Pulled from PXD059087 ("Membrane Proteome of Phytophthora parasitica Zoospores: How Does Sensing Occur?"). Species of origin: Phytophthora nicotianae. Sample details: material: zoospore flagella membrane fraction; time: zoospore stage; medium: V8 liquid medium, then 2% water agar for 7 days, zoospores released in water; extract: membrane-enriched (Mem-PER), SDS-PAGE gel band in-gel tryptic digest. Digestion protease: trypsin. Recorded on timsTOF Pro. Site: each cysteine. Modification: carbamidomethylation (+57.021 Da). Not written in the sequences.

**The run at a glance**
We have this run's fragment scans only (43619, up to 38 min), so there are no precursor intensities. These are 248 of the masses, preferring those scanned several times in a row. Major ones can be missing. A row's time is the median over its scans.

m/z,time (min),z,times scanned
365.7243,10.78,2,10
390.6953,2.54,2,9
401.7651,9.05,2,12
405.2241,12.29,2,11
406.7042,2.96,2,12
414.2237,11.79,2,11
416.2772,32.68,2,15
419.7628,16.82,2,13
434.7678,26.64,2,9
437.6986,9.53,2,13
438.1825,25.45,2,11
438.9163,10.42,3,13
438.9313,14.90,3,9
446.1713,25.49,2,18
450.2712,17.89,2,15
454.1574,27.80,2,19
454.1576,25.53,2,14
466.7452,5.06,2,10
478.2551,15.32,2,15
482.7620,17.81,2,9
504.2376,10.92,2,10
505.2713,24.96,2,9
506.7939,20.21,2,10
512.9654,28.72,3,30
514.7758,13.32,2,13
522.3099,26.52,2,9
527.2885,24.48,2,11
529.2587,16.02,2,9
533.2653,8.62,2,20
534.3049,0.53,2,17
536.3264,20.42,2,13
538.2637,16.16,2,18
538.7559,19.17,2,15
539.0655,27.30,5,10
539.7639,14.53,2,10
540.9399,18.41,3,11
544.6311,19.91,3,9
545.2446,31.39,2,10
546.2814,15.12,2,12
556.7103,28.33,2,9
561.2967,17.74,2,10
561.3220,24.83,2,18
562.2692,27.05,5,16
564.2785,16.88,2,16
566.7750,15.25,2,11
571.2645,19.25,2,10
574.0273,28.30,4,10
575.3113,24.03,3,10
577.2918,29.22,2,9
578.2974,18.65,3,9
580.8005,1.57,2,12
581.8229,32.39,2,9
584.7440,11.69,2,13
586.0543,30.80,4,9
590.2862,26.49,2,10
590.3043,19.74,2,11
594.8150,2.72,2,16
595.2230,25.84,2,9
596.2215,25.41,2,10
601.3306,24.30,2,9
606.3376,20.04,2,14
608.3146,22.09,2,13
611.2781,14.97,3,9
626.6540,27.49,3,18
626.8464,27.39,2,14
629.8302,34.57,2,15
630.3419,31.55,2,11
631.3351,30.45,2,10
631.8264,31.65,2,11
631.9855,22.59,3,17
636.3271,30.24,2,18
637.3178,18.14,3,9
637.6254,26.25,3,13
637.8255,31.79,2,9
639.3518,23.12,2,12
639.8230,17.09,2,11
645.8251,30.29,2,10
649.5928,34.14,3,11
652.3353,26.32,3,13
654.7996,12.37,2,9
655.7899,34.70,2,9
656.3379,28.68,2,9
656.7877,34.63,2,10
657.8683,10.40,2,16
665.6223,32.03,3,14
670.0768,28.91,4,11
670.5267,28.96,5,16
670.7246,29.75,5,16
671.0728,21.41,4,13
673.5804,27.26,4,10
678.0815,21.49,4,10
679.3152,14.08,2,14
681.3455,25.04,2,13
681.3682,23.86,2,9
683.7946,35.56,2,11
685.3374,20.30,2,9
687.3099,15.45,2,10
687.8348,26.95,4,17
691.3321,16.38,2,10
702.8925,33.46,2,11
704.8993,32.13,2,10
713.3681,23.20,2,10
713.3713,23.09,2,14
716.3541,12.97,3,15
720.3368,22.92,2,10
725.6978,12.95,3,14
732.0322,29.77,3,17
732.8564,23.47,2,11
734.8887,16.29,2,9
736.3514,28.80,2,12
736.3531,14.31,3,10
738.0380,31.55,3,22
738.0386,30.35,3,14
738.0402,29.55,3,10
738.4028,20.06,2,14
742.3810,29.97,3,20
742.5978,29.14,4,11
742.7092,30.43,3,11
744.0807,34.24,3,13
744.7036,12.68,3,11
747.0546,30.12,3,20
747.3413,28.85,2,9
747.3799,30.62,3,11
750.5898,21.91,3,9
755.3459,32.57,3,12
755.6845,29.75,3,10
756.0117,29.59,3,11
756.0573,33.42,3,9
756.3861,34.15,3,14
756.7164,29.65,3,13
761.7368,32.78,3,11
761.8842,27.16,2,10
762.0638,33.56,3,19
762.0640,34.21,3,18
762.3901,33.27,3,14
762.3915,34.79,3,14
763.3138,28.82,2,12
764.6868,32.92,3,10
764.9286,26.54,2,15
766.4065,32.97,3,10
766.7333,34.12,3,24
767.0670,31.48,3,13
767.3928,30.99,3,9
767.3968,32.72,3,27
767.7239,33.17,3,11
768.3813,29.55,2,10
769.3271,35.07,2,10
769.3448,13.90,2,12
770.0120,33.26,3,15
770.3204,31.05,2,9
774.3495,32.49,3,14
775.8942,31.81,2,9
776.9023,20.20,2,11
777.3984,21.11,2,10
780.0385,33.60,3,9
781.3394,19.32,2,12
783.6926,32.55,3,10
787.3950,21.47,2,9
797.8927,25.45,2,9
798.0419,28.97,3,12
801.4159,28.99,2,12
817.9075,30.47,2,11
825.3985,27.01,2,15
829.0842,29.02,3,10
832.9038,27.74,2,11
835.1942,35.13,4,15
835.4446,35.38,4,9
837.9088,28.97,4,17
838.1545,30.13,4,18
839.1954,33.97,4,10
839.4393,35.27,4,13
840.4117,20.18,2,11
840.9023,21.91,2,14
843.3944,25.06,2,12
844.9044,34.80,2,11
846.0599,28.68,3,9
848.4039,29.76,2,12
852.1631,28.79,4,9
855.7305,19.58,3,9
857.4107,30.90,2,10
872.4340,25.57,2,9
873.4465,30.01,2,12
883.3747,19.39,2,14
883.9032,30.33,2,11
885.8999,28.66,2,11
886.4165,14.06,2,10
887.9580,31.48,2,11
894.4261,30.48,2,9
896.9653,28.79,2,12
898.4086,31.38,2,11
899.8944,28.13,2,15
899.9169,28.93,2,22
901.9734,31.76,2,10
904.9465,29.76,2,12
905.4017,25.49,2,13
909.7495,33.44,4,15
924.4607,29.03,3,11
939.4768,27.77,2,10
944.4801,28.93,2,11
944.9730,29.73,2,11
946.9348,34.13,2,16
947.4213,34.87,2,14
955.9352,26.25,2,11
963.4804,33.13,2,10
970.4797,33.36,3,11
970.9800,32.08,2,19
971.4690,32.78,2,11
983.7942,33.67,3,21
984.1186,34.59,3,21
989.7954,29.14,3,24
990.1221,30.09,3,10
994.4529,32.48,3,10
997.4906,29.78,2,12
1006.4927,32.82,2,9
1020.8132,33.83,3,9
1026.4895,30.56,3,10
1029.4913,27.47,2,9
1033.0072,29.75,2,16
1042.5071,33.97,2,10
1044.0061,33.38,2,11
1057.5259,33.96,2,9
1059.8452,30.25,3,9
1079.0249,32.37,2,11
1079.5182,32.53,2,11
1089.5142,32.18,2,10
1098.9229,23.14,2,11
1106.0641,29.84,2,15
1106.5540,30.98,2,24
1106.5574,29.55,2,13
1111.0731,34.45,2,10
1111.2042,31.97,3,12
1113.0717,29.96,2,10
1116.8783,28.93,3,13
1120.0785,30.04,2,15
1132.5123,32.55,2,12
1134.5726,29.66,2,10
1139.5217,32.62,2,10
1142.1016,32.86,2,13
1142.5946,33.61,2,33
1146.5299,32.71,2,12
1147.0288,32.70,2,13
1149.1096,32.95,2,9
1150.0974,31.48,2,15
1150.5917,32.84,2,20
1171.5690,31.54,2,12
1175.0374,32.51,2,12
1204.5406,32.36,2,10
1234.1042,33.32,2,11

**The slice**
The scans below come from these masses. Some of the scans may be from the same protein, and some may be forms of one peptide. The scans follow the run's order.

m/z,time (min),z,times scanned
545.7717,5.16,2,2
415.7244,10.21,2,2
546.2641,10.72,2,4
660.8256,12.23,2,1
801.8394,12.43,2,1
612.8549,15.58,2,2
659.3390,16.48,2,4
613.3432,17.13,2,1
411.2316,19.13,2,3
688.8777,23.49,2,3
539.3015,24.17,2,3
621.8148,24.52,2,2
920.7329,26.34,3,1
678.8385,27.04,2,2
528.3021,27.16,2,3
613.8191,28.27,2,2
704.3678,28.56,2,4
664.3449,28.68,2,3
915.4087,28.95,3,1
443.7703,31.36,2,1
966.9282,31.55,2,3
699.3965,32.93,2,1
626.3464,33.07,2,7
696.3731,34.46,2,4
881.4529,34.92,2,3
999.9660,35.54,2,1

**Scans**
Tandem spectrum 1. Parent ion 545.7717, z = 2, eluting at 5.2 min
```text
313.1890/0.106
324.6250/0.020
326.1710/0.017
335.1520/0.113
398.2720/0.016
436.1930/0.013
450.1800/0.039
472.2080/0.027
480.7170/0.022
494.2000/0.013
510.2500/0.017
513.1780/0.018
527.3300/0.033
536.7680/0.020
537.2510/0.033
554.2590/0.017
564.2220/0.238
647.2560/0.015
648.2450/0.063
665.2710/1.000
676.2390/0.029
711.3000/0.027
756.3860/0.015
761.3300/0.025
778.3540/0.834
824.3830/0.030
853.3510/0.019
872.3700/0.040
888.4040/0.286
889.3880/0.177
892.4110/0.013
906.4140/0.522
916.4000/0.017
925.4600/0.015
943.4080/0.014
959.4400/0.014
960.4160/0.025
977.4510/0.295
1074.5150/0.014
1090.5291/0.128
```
Fragment annotation: 313.1890 is b3, 324.6250 is y5-NH3^2+, 335.1520 is y2, 450.1800 is y3, 480.7170 is y8-NH3^2+, 536.7680 is precursor-H2O^2+, 564.2220 is y4, 647.2560 is y5-H2O, 648.2450 is y5-NH3, 665.2710 is y5, 756.3860 is b7, 761.3300 is y6-NH3, 778.3540 is y6, 888.4040 is y7-H2O, 889.3880 is y7-NH3, 906.4140 is y7, 959.4400 is y8-H2O, 960.4160 is y8-NH3, 977.4510 is y8, 1090.5291 is precursor
Possible sequences:
1) LAQITNDCR - 0.99
Source protein: Actin-depolymerizing factor (AM587_10014269, W2IRR1)

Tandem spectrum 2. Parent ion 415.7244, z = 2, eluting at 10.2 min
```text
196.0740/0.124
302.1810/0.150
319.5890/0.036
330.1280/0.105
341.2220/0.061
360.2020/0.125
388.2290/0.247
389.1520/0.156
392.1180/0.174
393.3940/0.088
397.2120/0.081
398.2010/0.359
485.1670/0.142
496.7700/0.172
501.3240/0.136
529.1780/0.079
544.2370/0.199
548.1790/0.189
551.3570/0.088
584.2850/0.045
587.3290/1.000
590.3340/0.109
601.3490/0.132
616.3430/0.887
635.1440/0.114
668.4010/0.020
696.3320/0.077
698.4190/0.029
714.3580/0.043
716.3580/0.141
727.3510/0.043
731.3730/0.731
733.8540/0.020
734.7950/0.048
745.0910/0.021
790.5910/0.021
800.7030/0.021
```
Fragment annotation: 330.1280 is b3, 388.2290 is y3, 501.3240 is y4, 616.3430 is y5, 731.3730 is y6
Possible sequences:
1) VDDLVNR - 0.95
Source protein: Beta-D-xylosidase 3 (AM587_10012112, A0A0W8C9D2)

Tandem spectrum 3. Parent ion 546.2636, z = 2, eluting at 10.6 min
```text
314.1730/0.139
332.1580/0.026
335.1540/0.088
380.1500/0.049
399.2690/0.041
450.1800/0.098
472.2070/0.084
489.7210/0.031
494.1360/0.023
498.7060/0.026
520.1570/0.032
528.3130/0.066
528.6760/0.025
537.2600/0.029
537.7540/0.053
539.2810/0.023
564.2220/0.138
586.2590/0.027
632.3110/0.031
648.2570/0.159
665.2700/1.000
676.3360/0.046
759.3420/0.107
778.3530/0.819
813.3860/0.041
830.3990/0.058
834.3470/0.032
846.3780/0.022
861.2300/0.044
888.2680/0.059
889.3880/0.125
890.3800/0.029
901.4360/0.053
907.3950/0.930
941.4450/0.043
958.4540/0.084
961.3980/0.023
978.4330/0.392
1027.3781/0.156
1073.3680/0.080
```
Compared with scan 1, this peptide measures about 0.98 Da heavier. Recurring here: that scan's y2, y3, y4, y5 and y6. Moved by the same mass: that scan's b3 to 314.1730, y7 to 907.3950, y8 to 978.4330.
Fragment annotation: 314.1730 is b3, 335.1540 is y2, 450.1800 is y3, 489.7210 is y8^2+, 528.3130 is b5, 537.2600 is precursor-H2O^2+, 537.7540 is precursor-NH3^2+, 564.2220 is y4, 665.2700 is y5, 778.3530 is y6, 889.3880 is y7-H2O, 890.3800 is y7-NH3, 907.3950 is y7, 961.3980 is y8-NH3, 978.4330 is y8
Possible sequences:
1) LAQ[Deamidated]ITNDCR - 0.99
Source protein: Actin-depolymerizing factor (AM587_10014269, W2IRR1)

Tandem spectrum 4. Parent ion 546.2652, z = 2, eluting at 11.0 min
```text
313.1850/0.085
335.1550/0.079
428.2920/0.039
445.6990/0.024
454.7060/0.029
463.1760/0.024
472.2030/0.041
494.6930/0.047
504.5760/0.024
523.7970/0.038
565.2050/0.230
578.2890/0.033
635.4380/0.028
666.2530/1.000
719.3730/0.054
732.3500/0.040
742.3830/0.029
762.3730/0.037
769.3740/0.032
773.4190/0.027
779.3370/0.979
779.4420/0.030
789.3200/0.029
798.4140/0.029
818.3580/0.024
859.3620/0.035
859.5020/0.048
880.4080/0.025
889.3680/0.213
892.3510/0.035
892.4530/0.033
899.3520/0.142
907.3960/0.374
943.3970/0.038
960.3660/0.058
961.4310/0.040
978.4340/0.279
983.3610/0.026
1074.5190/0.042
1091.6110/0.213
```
Compared with scan 1, the neutral mass is about 0.99 Da heavier. Recurring here: that scan's b3. Moved by the same mass: that scan's y4 to 565.2050, y5 to 666.2530, y6 to 779.3370, y7 to 907.3960, y8 to 978.4340.
Fragment annotation: 313.1850 is b3, 565.2050 is y4, 666.2530 is y5, 779.3370 is y6, 907.3960 is y7, 978.4340 is y8
Possible sequences:
1) LAQITN[Deamidated]DCR - 0.95
Source protein: Actin-depolymerizing factor (AM587_10014269, W2IRR1)

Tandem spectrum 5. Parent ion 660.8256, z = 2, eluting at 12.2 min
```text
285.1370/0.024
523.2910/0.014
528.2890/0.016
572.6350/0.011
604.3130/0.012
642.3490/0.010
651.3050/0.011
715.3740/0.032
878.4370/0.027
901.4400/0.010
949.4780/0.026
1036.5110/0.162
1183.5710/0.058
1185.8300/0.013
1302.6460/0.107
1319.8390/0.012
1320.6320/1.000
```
Fragment annotation: 285.1370 is b2, 715.3740 is y6, 878.4370 is y7, 949.4780 is y8, 1036.5110 is y9, 1183.5710 is y10, 1320.6320 is precursor
Possible sequences:
1) HFSAYSQEVPR - 0.99
Source protein: Beta-D-xylosidase 3 (AM587_10012112, A0A0W8C9D2)

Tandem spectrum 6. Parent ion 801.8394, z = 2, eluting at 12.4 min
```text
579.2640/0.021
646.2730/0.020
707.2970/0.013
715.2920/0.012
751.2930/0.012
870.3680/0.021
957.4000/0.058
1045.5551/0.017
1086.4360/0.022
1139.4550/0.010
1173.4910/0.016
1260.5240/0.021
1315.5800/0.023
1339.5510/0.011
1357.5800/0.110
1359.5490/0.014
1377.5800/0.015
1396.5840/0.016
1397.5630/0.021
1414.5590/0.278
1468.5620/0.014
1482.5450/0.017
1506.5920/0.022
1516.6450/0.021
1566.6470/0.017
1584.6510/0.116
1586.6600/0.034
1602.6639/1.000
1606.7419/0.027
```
Fragment annotation: 646.2730 is b7, 707.2970 is y6, 715.2920 is b8-H2O, 870.3680 is y7, 957.4000 is y8, 1086.4360 is y9, 1139.4550 is b11, 1173.4910 is y10, 1260.5240 is y11, 1339.5510 is y12-H2O, 1357.5800 is y12, 1396.5840 is y13-H2O, 1397.5630 is y13-NH3, 1414.5590 is y13, 1602.6639 is precursor
Possible sequences:
1) STGPSSESYQDMADK - 0.99
Source protein: Actin-depolymerizing factor (AM587_10014269, W2IRR1)

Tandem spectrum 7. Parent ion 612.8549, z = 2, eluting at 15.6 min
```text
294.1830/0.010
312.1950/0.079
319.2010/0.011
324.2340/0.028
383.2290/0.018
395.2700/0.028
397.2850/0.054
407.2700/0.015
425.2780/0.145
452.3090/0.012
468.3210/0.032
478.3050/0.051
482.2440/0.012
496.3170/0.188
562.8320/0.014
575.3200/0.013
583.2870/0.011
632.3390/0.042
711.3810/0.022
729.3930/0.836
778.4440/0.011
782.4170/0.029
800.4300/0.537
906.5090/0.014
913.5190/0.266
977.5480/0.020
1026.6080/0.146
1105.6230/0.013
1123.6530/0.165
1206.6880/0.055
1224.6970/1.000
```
Fragment annotation: 294.1830 is b3-H2O, 312.1950 is b3, 319.2010 is y3, 395.2700 is int(PLLA), 397.2850 is a4, 407.2700 is b4-H2O, 425.2780 is b4, 468.3210 is a5, 478.3050 is b5-H2O, 496.3170 is b5, 575.3200 is y6, 632.3390 is y7, 711.3810 is y8-H2O, 729.3930 is y8, 778.4440 is b8, 782.4170 is y9-H2O, 800.4300 is y9, 906.5090 is b10, 913.5190 is y10, 977.5480 is b11, 1026.6080 is y11, 1123.6530 is y12, 1224.6970 is precursor
Possible sequences:
1) TPLLAPGQGAATK - 0.99
Source protein: Beta-D-xylosidase 3 (AM587_10012112, A0A0W8C9D2)

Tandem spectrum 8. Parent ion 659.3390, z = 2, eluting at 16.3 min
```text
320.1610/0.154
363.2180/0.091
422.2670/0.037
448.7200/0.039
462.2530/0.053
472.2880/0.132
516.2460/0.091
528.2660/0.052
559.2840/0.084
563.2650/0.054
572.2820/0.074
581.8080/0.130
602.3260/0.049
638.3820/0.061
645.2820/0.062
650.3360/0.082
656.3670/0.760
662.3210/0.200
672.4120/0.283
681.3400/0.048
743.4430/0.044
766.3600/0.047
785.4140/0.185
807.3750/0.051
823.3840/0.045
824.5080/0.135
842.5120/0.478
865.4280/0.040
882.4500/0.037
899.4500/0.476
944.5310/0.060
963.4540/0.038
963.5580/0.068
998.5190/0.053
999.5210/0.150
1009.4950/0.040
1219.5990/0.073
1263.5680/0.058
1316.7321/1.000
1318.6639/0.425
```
Fragment annotation: 320.1610 is b3, 462.2530 is y4, 516.2460 is b5-NH3, 572.2820 is y10-H2O^2+, 645.2820 is b6-NH3, 650.3360 is precursor-H2O^2+, 656.3670 is y6, 662.3210 is b6, 785.4140 is y7, 899.4500 is y8, 998.5190 is y9
Possible sequences:
1) VGYVNEPPTDVK - 0.90
Source protein: Putative auto-transporter adhesin head GIN domain-containing protein (AM588_10007183, A0A0W8DPA5)

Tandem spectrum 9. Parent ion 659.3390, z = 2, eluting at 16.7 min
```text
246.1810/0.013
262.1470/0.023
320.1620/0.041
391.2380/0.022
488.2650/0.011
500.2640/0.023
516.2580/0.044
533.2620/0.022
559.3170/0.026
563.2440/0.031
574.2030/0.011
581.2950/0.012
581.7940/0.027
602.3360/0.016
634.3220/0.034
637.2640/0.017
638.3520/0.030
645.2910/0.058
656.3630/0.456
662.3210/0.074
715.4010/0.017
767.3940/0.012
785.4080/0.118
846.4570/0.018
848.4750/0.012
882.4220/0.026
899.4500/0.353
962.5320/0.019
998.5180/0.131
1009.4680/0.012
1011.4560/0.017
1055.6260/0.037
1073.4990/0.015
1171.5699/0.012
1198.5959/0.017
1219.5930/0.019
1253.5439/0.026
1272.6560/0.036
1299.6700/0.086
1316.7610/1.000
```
Same precursor as scan 8 and at about the same time. The peaks in common include that scan's b3, b6, y6, y7, y8 and y9.
Fragment annotation: 246.1810 is y2, 320.1620 is b3, 559.3170 is y5, 581.2950 is y10^2+, 634.3220 is a6, 638.3520 is y6-H2O, 645.2910 is b6-NH3, 656.3630 is y6, 662.3210 is b6, 767.3940 is y7-H2O, 785.4080 is y7, 882.4220 is y8-NH3, 899.4500 is y8, 998.5180 is y9, 1171.5699 is b11
Possible sequences:
1) VGYVNEPPTDVK - 0.99
Source protein: Putative auto-transporter adhesin head GIN domain-containing protein (AM588_10007183, A0A0W8DPA5)

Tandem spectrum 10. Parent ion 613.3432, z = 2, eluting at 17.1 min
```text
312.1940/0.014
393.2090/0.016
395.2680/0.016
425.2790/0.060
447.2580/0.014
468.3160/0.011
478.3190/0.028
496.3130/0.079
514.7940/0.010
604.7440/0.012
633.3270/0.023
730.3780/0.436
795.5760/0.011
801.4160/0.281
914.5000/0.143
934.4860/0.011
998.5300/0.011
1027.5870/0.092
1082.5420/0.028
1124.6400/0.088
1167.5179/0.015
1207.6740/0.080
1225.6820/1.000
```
Against scan 7, the neutral mass is about 0.98 Da heavier. Shared peaks include scan 7's b3, b4 and b5. Shifted by that mass: scan 7's y7 to 633.3270, y8 to 730.3780, y9 to 801.4160, y10 to 914.5000, y11 to 1027.5870.
Fragment annotation: 312.1940 is b3, 395.2680 is int(PLLA), 425.2790 is b4, 447.2580 is y5, 496.3130 is b5, 633.3270 is y7, 730.3780 is y8, 801.4160 is y9, 914.5000 is y10, 1027.5870 is y11, 1124.6400 is y12, 1225.6820 is precursor
Possible sequences:
1) TPLLAPGQ[Deamidated]GAATK - 0.95
Source protein: Beta-D-xylosidase 3 (AM587_10012112, A0A0W8C9D2)

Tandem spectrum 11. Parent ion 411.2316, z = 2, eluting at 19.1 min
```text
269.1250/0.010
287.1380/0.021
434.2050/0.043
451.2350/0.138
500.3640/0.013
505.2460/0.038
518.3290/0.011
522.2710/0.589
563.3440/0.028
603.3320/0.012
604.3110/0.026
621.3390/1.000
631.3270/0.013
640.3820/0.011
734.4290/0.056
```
Fragment annotation: 287.1380 is y2-NH3, 434.2050 is y3-NH3, 451.2350 is y3, 505.2460 is y4-NH3, 522.2710 is y4, 603.3320 is y5-H2O, 604.3110 is y5-NH3, 621.3390 is y5, 734.4290 is y6
Possible sequences:
1) SLVAFER - 0.99
Source protein: Beta-D-xylosidase 3 (AM587_10012112, A0A0W8C9D2)

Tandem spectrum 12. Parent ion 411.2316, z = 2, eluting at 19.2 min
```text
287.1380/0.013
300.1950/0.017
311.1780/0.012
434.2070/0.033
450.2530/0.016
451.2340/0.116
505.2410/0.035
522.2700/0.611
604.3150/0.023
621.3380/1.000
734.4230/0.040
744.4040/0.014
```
The same precursor as scan 11 and at about the same time. Recurring here: scan 11's y3, y4, y5 and y6.
Fragment annotation: 287.1380 is y2-NH3, 300.1950 is b3, 434.2070 is y3-NH3, 451.2340 is y3, 505.2410 is y4-NH3, 522.2700 is y4, 604.3150 is y5-NH3, 621.3380 is y5, 734.4230 is y6
Possible sequences:
1) SLVAFER - 0.99
Source protein: Beta-D-xylosidase 3 (AM587_10012112, A0A0W8C9D2)

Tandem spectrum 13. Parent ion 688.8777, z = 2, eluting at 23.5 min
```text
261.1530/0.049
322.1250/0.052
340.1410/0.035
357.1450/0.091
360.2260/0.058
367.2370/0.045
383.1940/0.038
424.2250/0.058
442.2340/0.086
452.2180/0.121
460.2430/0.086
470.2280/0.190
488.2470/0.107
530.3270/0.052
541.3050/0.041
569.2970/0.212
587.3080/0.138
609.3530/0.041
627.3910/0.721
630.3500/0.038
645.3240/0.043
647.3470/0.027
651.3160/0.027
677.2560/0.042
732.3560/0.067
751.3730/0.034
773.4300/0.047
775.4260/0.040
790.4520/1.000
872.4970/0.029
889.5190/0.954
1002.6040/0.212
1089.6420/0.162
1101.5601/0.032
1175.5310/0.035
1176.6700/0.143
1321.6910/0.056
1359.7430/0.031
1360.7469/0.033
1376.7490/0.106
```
Fragment annotation: 357.1450 is b4-H2O, 360.2260 is y3, 367.2370 is int(PAVV), 470.2280 is b5-H2O, 530.3270 is y5, 569.2970 is b6-H2O, 587.3080 is b6, 627.3910 is y6, 732.3560 is b7-H2O, 773.4300 is y7-NH3, 790.4520 is y7, 872.4970 is y8-NH3, 889.5190 is y8, 1002.6040 is y9, 1089.6420 is y10, 1176.6700 is y11, 1376.7490 is precursor
Possible sequences:
1) EASSIVYPAVVNK - 0.99
Source protein: Putative auto-transporter adhesin head GIN domain-containing protein (AM588_10007183, A0A0W8DPA5)

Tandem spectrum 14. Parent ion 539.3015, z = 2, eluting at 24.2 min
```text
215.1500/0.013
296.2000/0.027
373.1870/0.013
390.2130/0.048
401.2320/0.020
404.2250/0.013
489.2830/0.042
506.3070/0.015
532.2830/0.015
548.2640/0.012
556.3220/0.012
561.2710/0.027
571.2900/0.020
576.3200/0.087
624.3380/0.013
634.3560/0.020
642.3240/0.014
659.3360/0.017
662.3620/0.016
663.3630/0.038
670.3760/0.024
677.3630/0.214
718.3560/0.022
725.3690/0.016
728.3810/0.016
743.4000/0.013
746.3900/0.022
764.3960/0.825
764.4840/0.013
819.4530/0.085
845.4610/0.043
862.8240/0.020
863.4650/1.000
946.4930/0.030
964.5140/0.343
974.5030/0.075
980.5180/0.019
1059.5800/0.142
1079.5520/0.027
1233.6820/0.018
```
Fragment annotation: 296.2000 is b3-H2O, 373.1870 is y3-NH3, 390.2130 is y3, 489.2830 is y4, 576.3200 is y5, 670.3760 is b7-H2O, 677.3630 is y6, 746.3900 is y7-H2O, 764.3960 is y7, 845.4610 is y8-H2O, 863.4650 is y8, 946.4930 is y9-H2O, 964.5140 is y9
Possible sequences:
1) LTVSTSVWGK - 0.99
Source protein: Putative auto-transporter adhesin head GIN domain-containing protein (AM588_10007183, A0A0W8DPA5)

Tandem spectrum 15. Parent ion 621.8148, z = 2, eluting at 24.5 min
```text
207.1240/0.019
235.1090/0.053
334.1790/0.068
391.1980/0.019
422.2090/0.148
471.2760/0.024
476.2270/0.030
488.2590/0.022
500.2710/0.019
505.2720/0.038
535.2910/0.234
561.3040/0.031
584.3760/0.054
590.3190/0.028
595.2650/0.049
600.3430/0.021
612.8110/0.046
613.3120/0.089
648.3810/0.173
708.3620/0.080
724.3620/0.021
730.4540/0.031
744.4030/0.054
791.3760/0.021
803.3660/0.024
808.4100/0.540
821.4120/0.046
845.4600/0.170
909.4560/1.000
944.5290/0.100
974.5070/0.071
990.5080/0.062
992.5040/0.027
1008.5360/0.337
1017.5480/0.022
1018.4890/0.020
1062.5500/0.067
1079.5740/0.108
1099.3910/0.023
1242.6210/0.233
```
Fragment annotation: 235.1090 is b2, 334.1790 is b3, 422.2090 is y3, 488.2590 is int(TCLI), 535.2910 is y4, 584.3760 is y5-CH4SO, 595.2650 is b5, 612.8110 is precursor-H2O^2+, 613.3120 is precursor-NH3^2+, 648.3810 is y5, 791.3760 is y6-NH3, 808.4100 is y6, 821.4120 is b7, 845.4600 is y7-CH4SO, 909.4560 is y7, 944.5290 is y8-CH4SO, 990.5080 is y8-H2O, 1008.5360 is y8, 1062.5500 is y9-NH3, 1079.5740 is y9, 1242.6210 is precursor
Possible sequences:
1) YAVTCLIM[Oxidation]QK - 0.99
Source protein: Dynein light chain Tctex-type (L917_09980, W2L208)

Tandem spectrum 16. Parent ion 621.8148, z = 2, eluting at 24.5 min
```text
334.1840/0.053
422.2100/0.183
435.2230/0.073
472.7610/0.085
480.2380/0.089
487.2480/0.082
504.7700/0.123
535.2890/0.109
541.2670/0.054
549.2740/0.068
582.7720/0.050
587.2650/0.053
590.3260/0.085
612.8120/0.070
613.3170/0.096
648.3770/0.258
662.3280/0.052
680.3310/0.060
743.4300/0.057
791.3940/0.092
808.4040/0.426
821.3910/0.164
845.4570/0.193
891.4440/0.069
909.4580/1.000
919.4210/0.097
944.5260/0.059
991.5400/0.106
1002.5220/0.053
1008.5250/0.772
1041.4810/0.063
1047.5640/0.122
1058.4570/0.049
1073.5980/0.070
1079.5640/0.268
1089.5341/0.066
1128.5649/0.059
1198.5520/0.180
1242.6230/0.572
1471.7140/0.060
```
The same precursor as scan 15 and at about the same time. Recurring here: scan 15's y3, y4, y5, y6, y7, y8 and y9.
Fragment annotation: 422.2100 is y3, 435.2230 is b4, 504.7700 is y8^2+, 535.2890 is y4, 612.8120 is precursor-H2O^2+, 613.3170 is precursor-H2O^2+ isotope, 648.3770 is y5, 791.3940 is y6-NH3, 808.4040 is y6, 845.4570 is y7-CH4SO, 891.4440 is y7-H2O, 909.4580 is y7, 944.5260 is y8-CH4SO, 1008.5250 is y8, 1079.5640 is y9, 1242.6230 is precursor
Possible sequences:
1) YAVTCLIM[Oxidation]QK - 0.99
Source protein: Dynein light chain Tctex-type (L917_09980, W2L208)

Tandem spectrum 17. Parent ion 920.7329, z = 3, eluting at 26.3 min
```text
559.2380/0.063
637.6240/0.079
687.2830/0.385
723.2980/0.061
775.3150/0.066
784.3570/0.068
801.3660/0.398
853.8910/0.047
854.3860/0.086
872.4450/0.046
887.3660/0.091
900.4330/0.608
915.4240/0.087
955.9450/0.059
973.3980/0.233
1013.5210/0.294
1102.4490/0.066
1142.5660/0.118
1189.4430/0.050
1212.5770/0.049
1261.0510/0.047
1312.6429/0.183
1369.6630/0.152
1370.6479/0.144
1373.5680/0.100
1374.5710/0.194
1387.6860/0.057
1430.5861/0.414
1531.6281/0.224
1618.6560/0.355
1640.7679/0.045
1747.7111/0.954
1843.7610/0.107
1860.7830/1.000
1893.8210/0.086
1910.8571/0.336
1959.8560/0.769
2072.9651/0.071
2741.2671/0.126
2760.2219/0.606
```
Fragment annotation: 687.2830 is y12^2+, 723.2980 is y6, 801.3660 is b7, 872.4450 is a8, 900.4330 is b8, 973.3980 is y8, 1013.5210 is b9, 1102.4490 is y9, 1142.5660 is b10, 1212.5770 is b11-NH3, 1312.6429 is b12-H2O, 1369.6630 is b13-H2O, 1370.6479 is b13-NH3, 1373.5680 is y12, 1387.6860 is b13, 1430.5861 is y13, 1531.6281 is y14, 1618.6560 is y15, 1640.7679 is b16-H2O, 1747.7111 is y16, 1843.7610 is y17-NH3, 1860.7830 is y17, 1959.8560 is y18, 2072.9651 is y19, 2760.2219 is precursor
Possible sequences:
1) IEDDSQIVIESTGPSSESYQDM[Oxidation]ADK - 0.90
Source protein: Actin-depolymerizing factor (AM587_10014269, W2IRR1)

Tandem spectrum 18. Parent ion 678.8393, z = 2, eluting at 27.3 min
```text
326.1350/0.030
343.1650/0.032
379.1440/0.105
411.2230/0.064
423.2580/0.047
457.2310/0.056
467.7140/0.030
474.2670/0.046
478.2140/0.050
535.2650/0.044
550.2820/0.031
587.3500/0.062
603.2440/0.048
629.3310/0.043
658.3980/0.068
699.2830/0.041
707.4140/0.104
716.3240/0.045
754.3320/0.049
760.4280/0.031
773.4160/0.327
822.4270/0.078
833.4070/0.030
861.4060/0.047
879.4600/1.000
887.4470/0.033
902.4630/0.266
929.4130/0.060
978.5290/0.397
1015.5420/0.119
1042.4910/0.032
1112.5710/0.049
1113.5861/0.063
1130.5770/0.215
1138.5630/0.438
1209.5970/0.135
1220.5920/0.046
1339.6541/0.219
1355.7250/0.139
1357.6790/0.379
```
Fragment annotation: 379.1440 is b3, 423.2580 is y3, 478.2140 is b4, 707.4140 is y6, 879.4600 is y8, 978.5290 is y9, 1138.5630 is y10, 1209.5970 is y11
Possible sequences:
1) FACVGDGNLYLK - 0.99
Source protein: Putative auto-transporter adhesin head GIN domain-containing protein (AM588_10007183, A0A0W8DPA5)
Likely also present: LNDLEDALQQAK (2+), giving 343.1650 is b3, 474.2670 is y4, 587.3500 is y5, 773.4160 is y7, 902.4630 is y8, 1015.5420 is y9, 1130.5770 is y10

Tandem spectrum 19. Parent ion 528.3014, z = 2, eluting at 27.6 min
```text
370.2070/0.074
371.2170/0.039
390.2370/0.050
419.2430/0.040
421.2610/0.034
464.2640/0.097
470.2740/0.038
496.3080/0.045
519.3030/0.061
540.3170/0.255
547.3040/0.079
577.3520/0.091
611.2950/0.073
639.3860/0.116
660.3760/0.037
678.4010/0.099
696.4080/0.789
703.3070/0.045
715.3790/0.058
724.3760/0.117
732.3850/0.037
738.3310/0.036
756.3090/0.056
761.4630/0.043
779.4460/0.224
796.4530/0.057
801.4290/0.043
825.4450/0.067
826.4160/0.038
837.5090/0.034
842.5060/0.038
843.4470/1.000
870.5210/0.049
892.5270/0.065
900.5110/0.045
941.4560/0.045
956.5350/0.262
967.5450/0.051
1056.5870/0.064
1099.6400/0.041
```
Fragment annotation: 370.2070 is y3, 421.2610 is int(GIHL), 519.3030 is precursor-H2O^2+, 540.3170 is y5, 639.3860 is y6, 678.4010 is y7-H2O, 696.4080 is y7, 779.4460 is y8-CH4SO, 843.4470 is y8, 892.5270 is y9-CH4SO, 956.5350 is y9
Possible sequences:
1) VLM[Oxidation]GVGIHLT - 0.99
Source protein: Actin-depolymerizing factor (AM587_10014269, W2IRR1)

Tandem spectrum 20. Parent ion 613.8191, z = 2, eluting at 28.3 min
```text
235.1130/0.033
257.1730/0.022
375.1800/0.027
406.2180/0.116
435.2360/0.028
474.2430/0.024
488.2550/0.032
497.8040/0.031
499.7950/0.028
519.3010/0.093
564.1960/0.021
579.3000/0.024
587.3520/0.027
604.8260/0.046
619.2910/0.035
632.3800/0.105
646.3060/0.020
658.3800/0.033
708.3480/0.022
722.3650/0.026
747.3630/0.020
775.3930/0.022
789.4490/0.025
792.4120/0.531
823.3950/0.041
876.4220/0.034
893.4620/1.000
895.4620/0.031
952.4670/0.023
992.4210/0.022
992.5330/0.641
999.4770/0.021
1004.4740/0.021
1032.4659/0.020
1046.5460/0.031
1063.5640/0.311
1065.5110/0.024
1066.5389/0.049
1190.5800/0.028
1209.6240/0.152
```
Relative to scan 15, the neutral mass is about 15.99 Da lighter. Shifted by that mass: scan 15's y3 to 406.2180, y4 to 519.3010, y5 to 632.3800, y6 to 792.4120, y7 to 893.4620.
Fragment annotation: 406.2180 is y3, 474.2430 is int(VTCL), 488.2550 is y8-NH3^2+, 519.3010 is y4, 632.3800 is y5, 708.3480 is b6, 775.3930 is y6-NH3, 792.4120 is y6, 876.4220 is y7-NH3, 893.4620 is y7, 952.4670 is b8, 992.5330 is y8, 1046.5460 is y9-NH3, 1063.5640 is y9
Possible sequences:
1) YAVTCLIMQK - 0.99
Source protein: Dynein light chain Tctex-type (L917_09980, W2L208)

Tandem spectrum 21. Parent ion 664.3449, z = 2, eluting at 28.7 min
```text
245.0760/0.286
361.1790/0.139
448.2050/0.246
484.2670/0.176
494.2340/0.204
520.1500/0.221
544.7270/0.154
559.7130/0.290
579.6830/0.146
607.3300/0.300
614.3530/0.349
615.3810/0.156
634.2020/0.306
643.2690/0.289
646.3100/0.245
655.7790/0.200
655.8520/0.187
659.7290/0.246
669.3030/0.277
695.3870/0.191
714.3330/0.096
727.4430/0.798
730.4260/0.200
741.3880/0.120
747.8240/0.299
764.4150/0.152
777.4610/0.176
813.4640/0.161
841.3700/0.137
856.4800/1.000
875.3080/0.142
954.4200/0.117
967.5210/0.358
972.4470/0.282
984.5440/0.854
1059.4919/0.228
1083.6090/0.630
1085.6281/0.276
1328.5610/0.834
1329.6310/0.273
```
Fragment annotation: 245.0760 is b2, 614.3530 is y5, 714.3330 is b6, 727.4430 is y6, 856.4800 is y7, 967.5210 is y8-NH3, 984.5440 is y8, 1083.6090 is y9
Possible sequences:
1) DEVQELEQLPK - 0.99
Source protein: Peptidase C1A papain C-terminal domain-containing protein (L914_07510, W2NGT6)

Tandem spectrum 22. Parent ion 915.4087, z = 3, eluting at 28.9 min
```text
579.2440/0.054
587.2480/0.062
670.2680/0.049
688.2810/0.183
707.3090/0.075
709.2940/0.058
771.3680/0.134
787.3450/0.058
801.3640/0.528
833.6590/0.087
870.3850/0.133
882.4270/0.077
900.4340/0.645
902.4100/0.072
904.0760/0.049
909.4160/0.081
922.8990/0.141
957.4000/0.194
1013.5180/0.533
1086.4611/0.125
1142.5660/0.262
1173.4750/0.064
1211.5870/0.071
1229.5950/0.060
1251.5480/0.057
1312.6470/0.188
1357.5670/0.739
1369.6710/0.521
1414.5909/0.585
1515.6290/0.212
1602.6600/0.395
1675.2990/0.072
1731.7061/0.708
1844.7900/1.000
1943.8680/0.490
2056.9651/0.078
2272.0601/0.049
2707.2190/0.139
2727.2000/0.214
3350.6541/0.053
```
Relative to scan 17, the neutral mass is about 15.97 Da lighter. The peaks in common include that scan's b7, b8, b9 and b10. Moved by the same mass: that scan's y6 to 707.3090, y12 to 1357.5670, y13 to 1414.5909, y14 to 1515.6290, y15 to 1602.6600.
Fragment annotation: 579.2440 is y5, 587.2480 is y10^2+, 670.2680 is b6-H2O, 688.2810 is b6, 707.3090 is y6, 801.3640 is b7, 882.4270 is b8-H2O, 900.4340 is b8, 909.4160 is precursor-H2O^3+, 922.8990 is y17^2+, 957.4000 is y8, 1013.5180 is b9, 1142.5660 is b10, 1173.4750 is y10, 1211.5870 is b11-H2O, 1229.5950 is b11, 1251.5480 is y23^2+, 1312.6470 is b12-H2O, 1357.5670 is y12, 1414.5909 is y13, 1515.6290 is y14, 1602.6600 is y15, 1731.7061 is y16, 1844.7900 is y17, 1943.8680 is y18, 2056.9651 is y19, 2272.0601 is y21
Possible sequences:
1) IEDDSQIVIESTGPSSESYQDMADK - 0.99
Source protein: Actin-depolymerizing factor (AM587_10014269, W2IRR1)

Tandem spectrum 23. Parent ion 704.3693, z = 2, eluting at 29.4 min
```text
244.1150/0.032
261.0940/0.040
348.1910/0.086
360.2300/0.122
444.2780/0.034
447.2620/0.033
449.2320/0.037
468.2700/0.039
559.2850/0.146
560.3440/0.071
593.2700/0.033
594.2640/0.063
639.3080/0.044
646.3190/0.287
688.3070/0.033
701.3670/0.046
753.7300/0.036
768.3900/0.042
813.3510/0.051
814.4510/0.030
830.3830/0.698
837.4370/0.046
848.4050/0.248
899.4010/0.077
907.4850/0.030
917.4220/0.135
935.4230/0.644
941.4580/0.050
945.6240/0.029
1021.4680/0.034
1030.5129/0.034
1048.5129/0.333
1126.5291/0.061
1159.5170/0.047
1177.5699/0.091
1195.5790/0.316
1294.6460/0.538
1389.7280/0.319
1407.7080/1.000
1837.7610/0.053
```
Fragment annotation: 348.1910 is int(FLS), 360.2300 is b3, 447.2620 is int(VFLS), 559.2850 is y5, 560.3440 is b5, 639.3080 is y11-NH3^2+, 646.3190 is y6, 830.3830 is y7-H2O, 917.4220 is y8-H2O, 935.4230 is y8, 1048.5129 is y9, 1177.5699 is y10-H2O, 1195.5790 is y10, 1294.6460 is y11
Possible sequences:
1) IVFLSW[Oxidation]SPDTAR - 0.90
Source protein: Actin-depolymerizing factor (AM587_10014269, W2IRR1)

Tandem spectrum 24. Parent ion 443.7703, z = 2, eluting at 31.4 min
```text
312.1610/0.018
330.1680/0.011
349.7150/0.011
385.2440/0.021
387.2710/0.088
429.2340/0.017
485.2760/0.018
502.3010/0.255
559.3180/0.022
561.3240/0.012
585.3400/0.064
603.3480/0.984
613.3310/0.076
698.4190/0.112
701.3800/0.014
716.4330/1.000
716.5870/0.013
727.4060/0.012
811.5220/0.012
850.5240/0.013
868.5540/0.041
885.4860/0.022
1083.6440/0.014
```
Fragment annotation: 330.1680 is int(LTD), 349.7150 is y6-H2O^2+, 385.2440 is b4, 387.2710 is y3, 429.2340 is int(TDLV), 485.2760 is y4-NH3, 502.3010 is y4, 585.3400 is y5-H2O, 603.3480 is y5, 698.4190 is y6-H2O, 716.4330 is y6
Possible sequences:
1) GLLTDLVR - 0.99
Source protein: Beta-D-xylosidase 3 (AM587_10012112, A0A0W8C9D2)

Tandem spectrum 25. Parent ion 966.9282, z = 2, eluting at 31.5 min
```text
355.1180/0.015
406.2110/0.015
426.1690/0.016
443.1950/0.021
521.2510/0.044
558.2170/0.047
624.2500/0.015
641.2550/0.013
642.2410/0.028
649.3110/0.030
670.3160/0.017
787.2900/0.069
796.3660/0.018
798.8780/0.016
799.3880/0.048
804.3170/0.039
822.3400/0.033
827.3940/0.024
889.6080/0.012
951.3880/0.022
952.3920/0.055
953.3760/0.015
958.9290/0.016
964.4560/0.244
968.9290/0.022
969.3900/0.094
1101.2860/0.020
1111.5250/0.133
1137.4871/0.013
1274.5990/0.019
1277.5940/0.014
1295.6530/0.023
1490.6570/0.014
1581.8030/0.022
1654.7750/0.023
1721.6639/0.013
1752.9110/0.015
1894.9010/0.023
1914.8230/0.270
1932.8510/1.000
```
Fragment annotation: 355.1180 is b3-NH3, 406.2110 is y3, 426.1690 is b4-NH3, 443.1950 is b4, 558.2170 is b5, 641.2550 is b6-H2O, 642.2410 is b6-NH3, 796.3660 is y6, 804.3170 is b7-H2O, 822.3400 is b7, 951.3880 is b8-H2O, 964.4560 is y8, 969.3900 is b8, 1111.5250 is y9, 1137.4871 is b10, 1274.5990 is y10, 1490.6570 is y12, 1932.8510 is precursor
Possible sequences:
1) QDQADTYFPAFQDCVK - 0.90
Source protein: Beta-D-xylosidase 3 (AM587_10012112, A0A0W8C9D2)

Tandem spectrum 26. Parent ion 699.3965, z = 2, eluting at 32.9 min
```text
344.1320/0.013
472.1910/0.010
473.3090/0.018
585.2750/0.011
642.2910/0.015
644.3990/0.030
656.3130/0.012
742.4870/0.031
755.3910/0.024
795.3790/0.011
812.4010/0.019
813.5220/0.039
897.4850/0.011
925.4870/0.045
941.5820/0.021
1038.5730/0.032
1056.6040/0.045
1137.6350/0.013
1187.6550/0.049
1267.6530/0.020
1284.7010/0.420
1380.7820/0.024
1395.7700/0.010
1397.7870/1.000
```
Fragment annotation: 344.1320 is int(PMD), 472.1910 is int(PMDQ), 473.3090 is y4, 585.2750 is b5, 642.2910 is int(PMDQAV), 656.3130 is b6, 742.4870 is y7, 795.3790 is b8-NH3, 812.4010 is b8, 813.5220 is y8, 897.4850 is a9, 925.4870 is b9, 941.5820 is y9, 1038.5730 is b10, 1056.6040 is y10, 1137.6350 is b11, 1187.6550 is y11, 1284.7010 is y12, 1397.7870 is precursor
Possible sequences:
1) IPMDQAVGLLVNK - 0.99
Source protein: Beta-D-xylosidase 3 (AM587_10012112, A0A0W8C9D2)

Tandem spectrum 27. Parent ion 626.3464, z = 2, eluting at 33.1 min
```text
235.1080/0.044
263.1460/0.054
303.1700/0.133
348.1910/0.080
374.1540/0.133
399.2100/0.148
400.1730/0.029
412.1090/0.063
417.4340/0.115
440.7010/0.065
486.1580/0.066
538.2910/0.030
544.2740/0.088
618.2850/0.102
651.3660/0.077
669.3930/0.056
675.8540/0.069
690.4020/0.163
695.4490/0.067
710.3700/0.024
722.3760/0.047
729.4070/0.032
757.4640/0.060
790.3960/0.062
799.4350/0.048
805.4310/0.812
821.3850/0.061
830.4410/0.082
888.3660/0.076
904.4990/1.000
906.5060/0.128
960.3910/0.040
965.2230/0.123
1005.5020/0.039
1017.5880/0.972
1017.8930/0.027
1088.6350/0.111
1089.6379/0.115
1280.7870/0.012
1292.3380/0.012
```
Fragment annotation: 235.1080 is b2, 348.1910 is b3, 544.2740 is b5-H2O, 690.4020 is y6, 790.3960 is b7, 805.4310 is y7, 904.4990 is y8, 1017.5880 is y9, 1088.6350 is y10, 1089.6379 is y10 isotope
Possible sequences:
1) YALVDLDLTTK - 0.99
Source protein: Actin-depolymerizing factor (AM587_10014269, W2IRR1)

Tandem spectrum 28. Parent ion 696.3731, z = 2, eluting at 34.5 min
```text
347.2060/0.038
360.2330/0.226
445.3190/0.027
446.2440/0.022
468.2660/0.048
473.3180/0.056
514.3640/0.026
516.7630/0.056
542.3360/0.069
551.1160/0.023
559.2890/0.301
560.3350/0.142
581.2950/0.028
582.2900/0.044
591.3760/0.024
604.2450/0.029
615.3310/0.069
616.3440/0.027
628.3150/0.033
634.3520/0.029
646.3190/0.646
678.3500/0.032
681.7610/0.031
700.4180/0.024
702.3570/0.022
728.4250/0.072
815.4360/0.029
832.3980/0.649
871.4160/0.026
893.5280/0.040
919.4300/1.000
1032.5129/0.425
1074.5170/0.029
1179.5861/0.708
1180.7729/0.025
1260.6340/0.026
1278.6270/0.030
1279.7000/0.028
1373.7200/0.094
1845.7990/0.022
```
Compared with scan 23, this peptide measures about 15.99 Da lighter. Shared peaks include scan 23's b3, y5 and y6. Moved by the same mass: that scan's y8 to 919.4300, y9 to 1032.5129, y10 to 1179.5861.
Fragment annotation: 347.2060 is y3, 360.2330 is b3, 445.3190 is a4, 473.3180 is b4, 516.7630 is y9^2+, 542.3360 is b5-H2O, 559.2890 is y5, 581.2950 is y10-H2O^2+, 628.3150 is y6-H2O, 646.3190 is y6, 728.4250 is b6-H2O, 815.4360 is b7-H2O, 832.3980 is y7, 919.4300 is y8, 1032.5129 is y9, 1179.5861 is y10, 1260.6340 is y11-H2O
Possible sequences:
1) IVFLSWSPDTAR - 0.99
Source protein: Actin-depolymerizing factor (AM587_10014269, W2IRR1)

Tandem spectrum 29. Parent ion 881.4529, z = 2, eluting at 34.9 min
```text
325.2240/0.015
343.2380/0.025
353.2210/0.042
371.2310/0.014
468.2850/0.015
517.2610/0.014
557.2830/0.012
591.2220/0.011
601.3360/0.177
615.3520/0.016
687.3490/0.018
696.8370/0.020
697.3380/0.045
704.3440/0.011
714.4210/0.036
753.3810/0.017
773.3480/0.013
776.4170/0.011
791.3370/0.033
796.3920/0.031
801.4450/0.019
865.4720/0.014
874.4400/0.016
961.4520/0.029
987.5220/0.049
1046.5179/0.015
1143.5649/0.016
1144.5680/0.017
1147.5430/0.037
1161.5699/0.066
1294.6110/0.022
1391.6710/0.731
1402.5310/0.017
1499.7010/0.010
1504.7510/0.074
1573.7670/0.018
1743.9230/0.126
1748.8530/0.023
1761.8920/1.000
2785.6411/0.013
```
Fragment annotation: 343.2380 is a4, 353.2210 is b4-H2O, 371.2310 is b4, 468.2850 is b5, 601.3360 is y5, 615.3520 is b6, 714.4210 is y6, 796.3920 is y14^2+, 801.4450 is y7, 961.4520 is b9, 987.5220 is y9, 1143.5649 is b11-H2O, 1144.5680 is b11-H2O isotope, 1147.5430 is y10, 1161.5699 is b11, 1294.6110 is y11, 1391.6710 is y12, 1504.7510 is y13, 1573.7670 is y14-H2O, 1761.8920 is precursor
Possible sequences:
1) VASLPFCDASLPLDTR - 0.99
Source protein: Beta-D-xylosidase 3 (AM587_10012112, A0A0W8C9D2)

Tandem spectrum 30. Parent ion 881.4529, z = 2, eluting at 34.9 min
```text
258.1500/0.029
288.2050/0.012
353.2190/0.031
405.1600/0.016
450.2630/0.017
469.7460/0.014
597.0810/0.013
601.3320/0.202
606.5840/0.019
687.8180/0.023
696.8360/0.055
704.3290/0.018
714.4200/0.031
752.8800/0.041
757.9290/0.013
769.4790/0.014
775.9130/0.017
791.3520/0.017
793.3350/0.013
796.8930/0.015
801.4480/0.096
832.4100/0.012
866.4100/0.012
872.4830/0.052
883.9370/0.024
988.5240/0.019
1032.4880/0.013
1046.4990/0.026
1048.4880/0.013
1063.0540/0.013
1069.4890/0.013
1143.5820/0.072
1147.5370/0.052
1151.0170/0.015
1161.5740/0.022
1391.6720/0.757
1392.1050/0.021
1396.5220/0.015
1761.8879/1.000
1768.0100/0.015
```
The same precursor as scan 29 and at about the same time. Shared peaks include that scan's b11, y5, y6, y7, y10 and y12.
Fragment annotation: 258.1500 is b3, 353.2190 is b4-H2O, 405.1600 is int(PFC), 450.2630 is b5-H2O, 601.3320 is y5, 687.8180 is y12-NH3^2+, 714.4200 is y6, 752.8800 is y13^2+, 801.4480 is y7, 872.4830 is y8, 1048.4880 is b10, 1147.5370 is y10, 1161.5740 is b11, 1391.6720 is y12, 1761.8879 is precursor
Possible sequences:
1) VASLPFCDASLPLDTR - 0.90
Source protein: Beta-D-xylosidase 3 (AM587_10012112, A0A0W8C9D2)

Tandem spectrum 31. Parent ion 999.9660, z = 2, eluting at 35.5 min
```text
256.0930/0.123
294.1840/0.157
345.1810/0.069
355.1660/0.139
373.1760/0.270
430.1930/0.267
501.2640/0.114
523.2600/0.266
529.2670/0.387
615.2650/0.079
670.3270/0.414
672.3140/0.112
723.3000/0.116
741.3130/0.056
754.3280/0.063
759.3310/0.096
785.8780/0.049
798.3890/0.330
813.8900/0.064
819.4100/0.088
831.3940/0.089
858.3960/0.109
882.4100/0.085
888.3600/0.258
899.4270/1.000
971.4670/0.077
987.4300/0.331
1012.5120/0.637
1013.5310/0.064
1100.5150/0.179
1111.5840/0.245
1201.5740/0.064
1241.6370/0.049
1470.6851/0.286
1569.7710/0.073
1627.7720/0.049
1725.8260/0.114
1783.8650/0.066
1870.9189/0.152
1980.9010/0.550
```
Fragment annotation: 256.0930 is b3-H2O, 294.1840 is y2, 345.1810 is a4, 355.1660 is b4-H2O, 373.1760 is b4, 430.1930 is b5, 523.2600 is y4, 529.2670 is b6, 670.3270 is y5, 741.3130 is b8-H2O, 759.3310 is b8, 798.3890 is y6, 813.8900 is y14^2+, 882.4100 is y7-NH3, 888.3600 is b9, 899.4270 is y7, 987.4300 is b10, 1012.5120 is y8, 1100.5150 is b11, 1111.5840 is y9, 1201.5740 is b12, 1470.6851 is y12, 1569.7710 is y13, 1725.8260 is y15
Possible sequences:
1) [Acetyl]-SSGVGVDDEVITQFNDFK - 0.99
Source protein: Actin-depolymerizing factor (AM587_10014269, W2IRR1)

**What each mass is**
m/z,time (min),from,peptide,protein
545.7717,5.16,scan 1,LAQITNDCR,Actin-depolymerizing factor (W2IRR1)
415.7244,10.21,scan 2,VDDLVNR,Beta-D-xylosidase 3 (A0A0W8C9D2)
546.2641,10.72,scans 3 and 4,LAQ[Deamidated]ITNDCR,Actin-depolymerizing factor (W2IRR1)
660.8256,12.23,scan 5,HFSAYSQEVPR,Beta-D-xylosidase 3 (A0A0W8C9D2)
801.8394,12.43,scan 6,STGPSSESYQDMADK,Actin-depolymerizing factor (W2IRR1)
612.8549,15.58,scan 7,TPLLAPGQGAATK,Beta-D-xylosidase 3 (A0A0W8C9D2)
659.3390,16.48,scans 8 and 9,VGYVNEPPTDVK,Putative auto-transporter adhesin head GIN domain-containing protein (A0A0W8DPA5)
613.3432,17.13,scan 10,TPLLAPGQ[Deamidated]GAATK,Beta-D-xylosidase 3 (A0A0W8C9D2)
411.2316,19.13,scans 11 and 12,SLVAFER,Beta-D-xylosidase 3 (A0A0W8C9D2)
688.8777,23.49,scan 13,EASSIVYPAVVNK,Putative auto-transporter adhesin head GIN domain-containing protein (A0A0W8DPA5)
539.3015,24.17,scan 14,LTVSTSVWGK,Putative auto-transporter adhesin head GIN domain-containing protein (A0A0W8DPA5)
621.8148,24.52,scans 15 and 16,YAVTCLIM[Oxidation]QK,Dynein light chain Tctex-type (W2L208)
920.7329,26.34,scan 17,IEDDSQIVIESTGPSSESYQDM[Oxidation]ADK,Actin-depolymerizing factor (W2IRR1)
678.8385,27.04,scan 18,FACVGDGNLYLK,Putative auto-transporter adhesin head GIN domain-containing protein (A0A0W8DPA5)
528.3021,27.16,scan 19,VLM[Oxidation]GVGIHLT,Actin-depolymerizing factor (W2IRR1)
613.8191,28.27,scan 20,YAVTCLIMQK,Dynein light chain Tctex-type (W2L208)
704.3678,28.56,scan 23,IVFLSW[Oxidation]SPDTAR,Actin-depolymerizing factor (W2IRR1)
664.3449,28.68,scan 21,DEVQELEQLPK,Peptidase C1A papain C-terminal domain-containing protein (W2NGT6)
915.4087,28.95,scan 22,IEDDSQIVIESTGPSSESYQDMADK,Actin-depolymerizing factor (W2IRR1)
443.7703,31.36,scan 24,GLLTDLVR,Beta-D-xylosidase 3 (A0A0W8C9D2)
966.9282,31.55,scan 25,QDQADTYFPAFQDCVK,Beta-D-xylosidase 3 (A0A0W8C9D2)
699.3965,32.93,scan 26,IPMDQAVGLLVNK,Beta-D-xylosidase 3 (A0A0W8C9D2)
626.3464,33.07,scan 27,YALVDLDLTTK,Actin-depolymerizing factor (W2IRR1)
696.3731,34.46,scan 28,IVFLSWSPDTAR,Actin-depolymerizing factor (W2IRR1)
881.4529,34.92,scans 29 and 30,VASLPFCDASLPLDTR,Beta-D-xylosidase 3 (A0A0W8C9D2)
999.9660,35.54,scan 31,[Acetyl]-SSGVGVDDEVITQFNDFK,Actin-depolymerizing factor (W2IRR1)

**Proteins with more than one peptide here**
- Scans 1, 3, 4, 6, 17, 19, 22, 23, 27, 28 and 31: 7 peptides of Actin-depolymerizing factor (AM587_10014269, W2IRR1). These scans cover residues 2-19, 34-78, 86-97 and 114-123 of its 143 residues.
- Scans 2, 5, 7, 10, 11, 12, 24, 25, 26, 29 and 30: 8 peptides of Beta-D-xylosidase 3 (AM587_10012112, A0A0W8C9D2). These scans cover residues 26-61, 203-213, 223-238, 262-269 and 690-709 of its 772 residues.
- Scans 8, 9, 13, 14 and 18: 4 peptides of Putative auto-transporter adhesin head GIN domain-containing protein (AM588_10007183, A0A0W8DPA5). These scans cover residues 257-268, 404-425 and 434-446 of its 545 residues.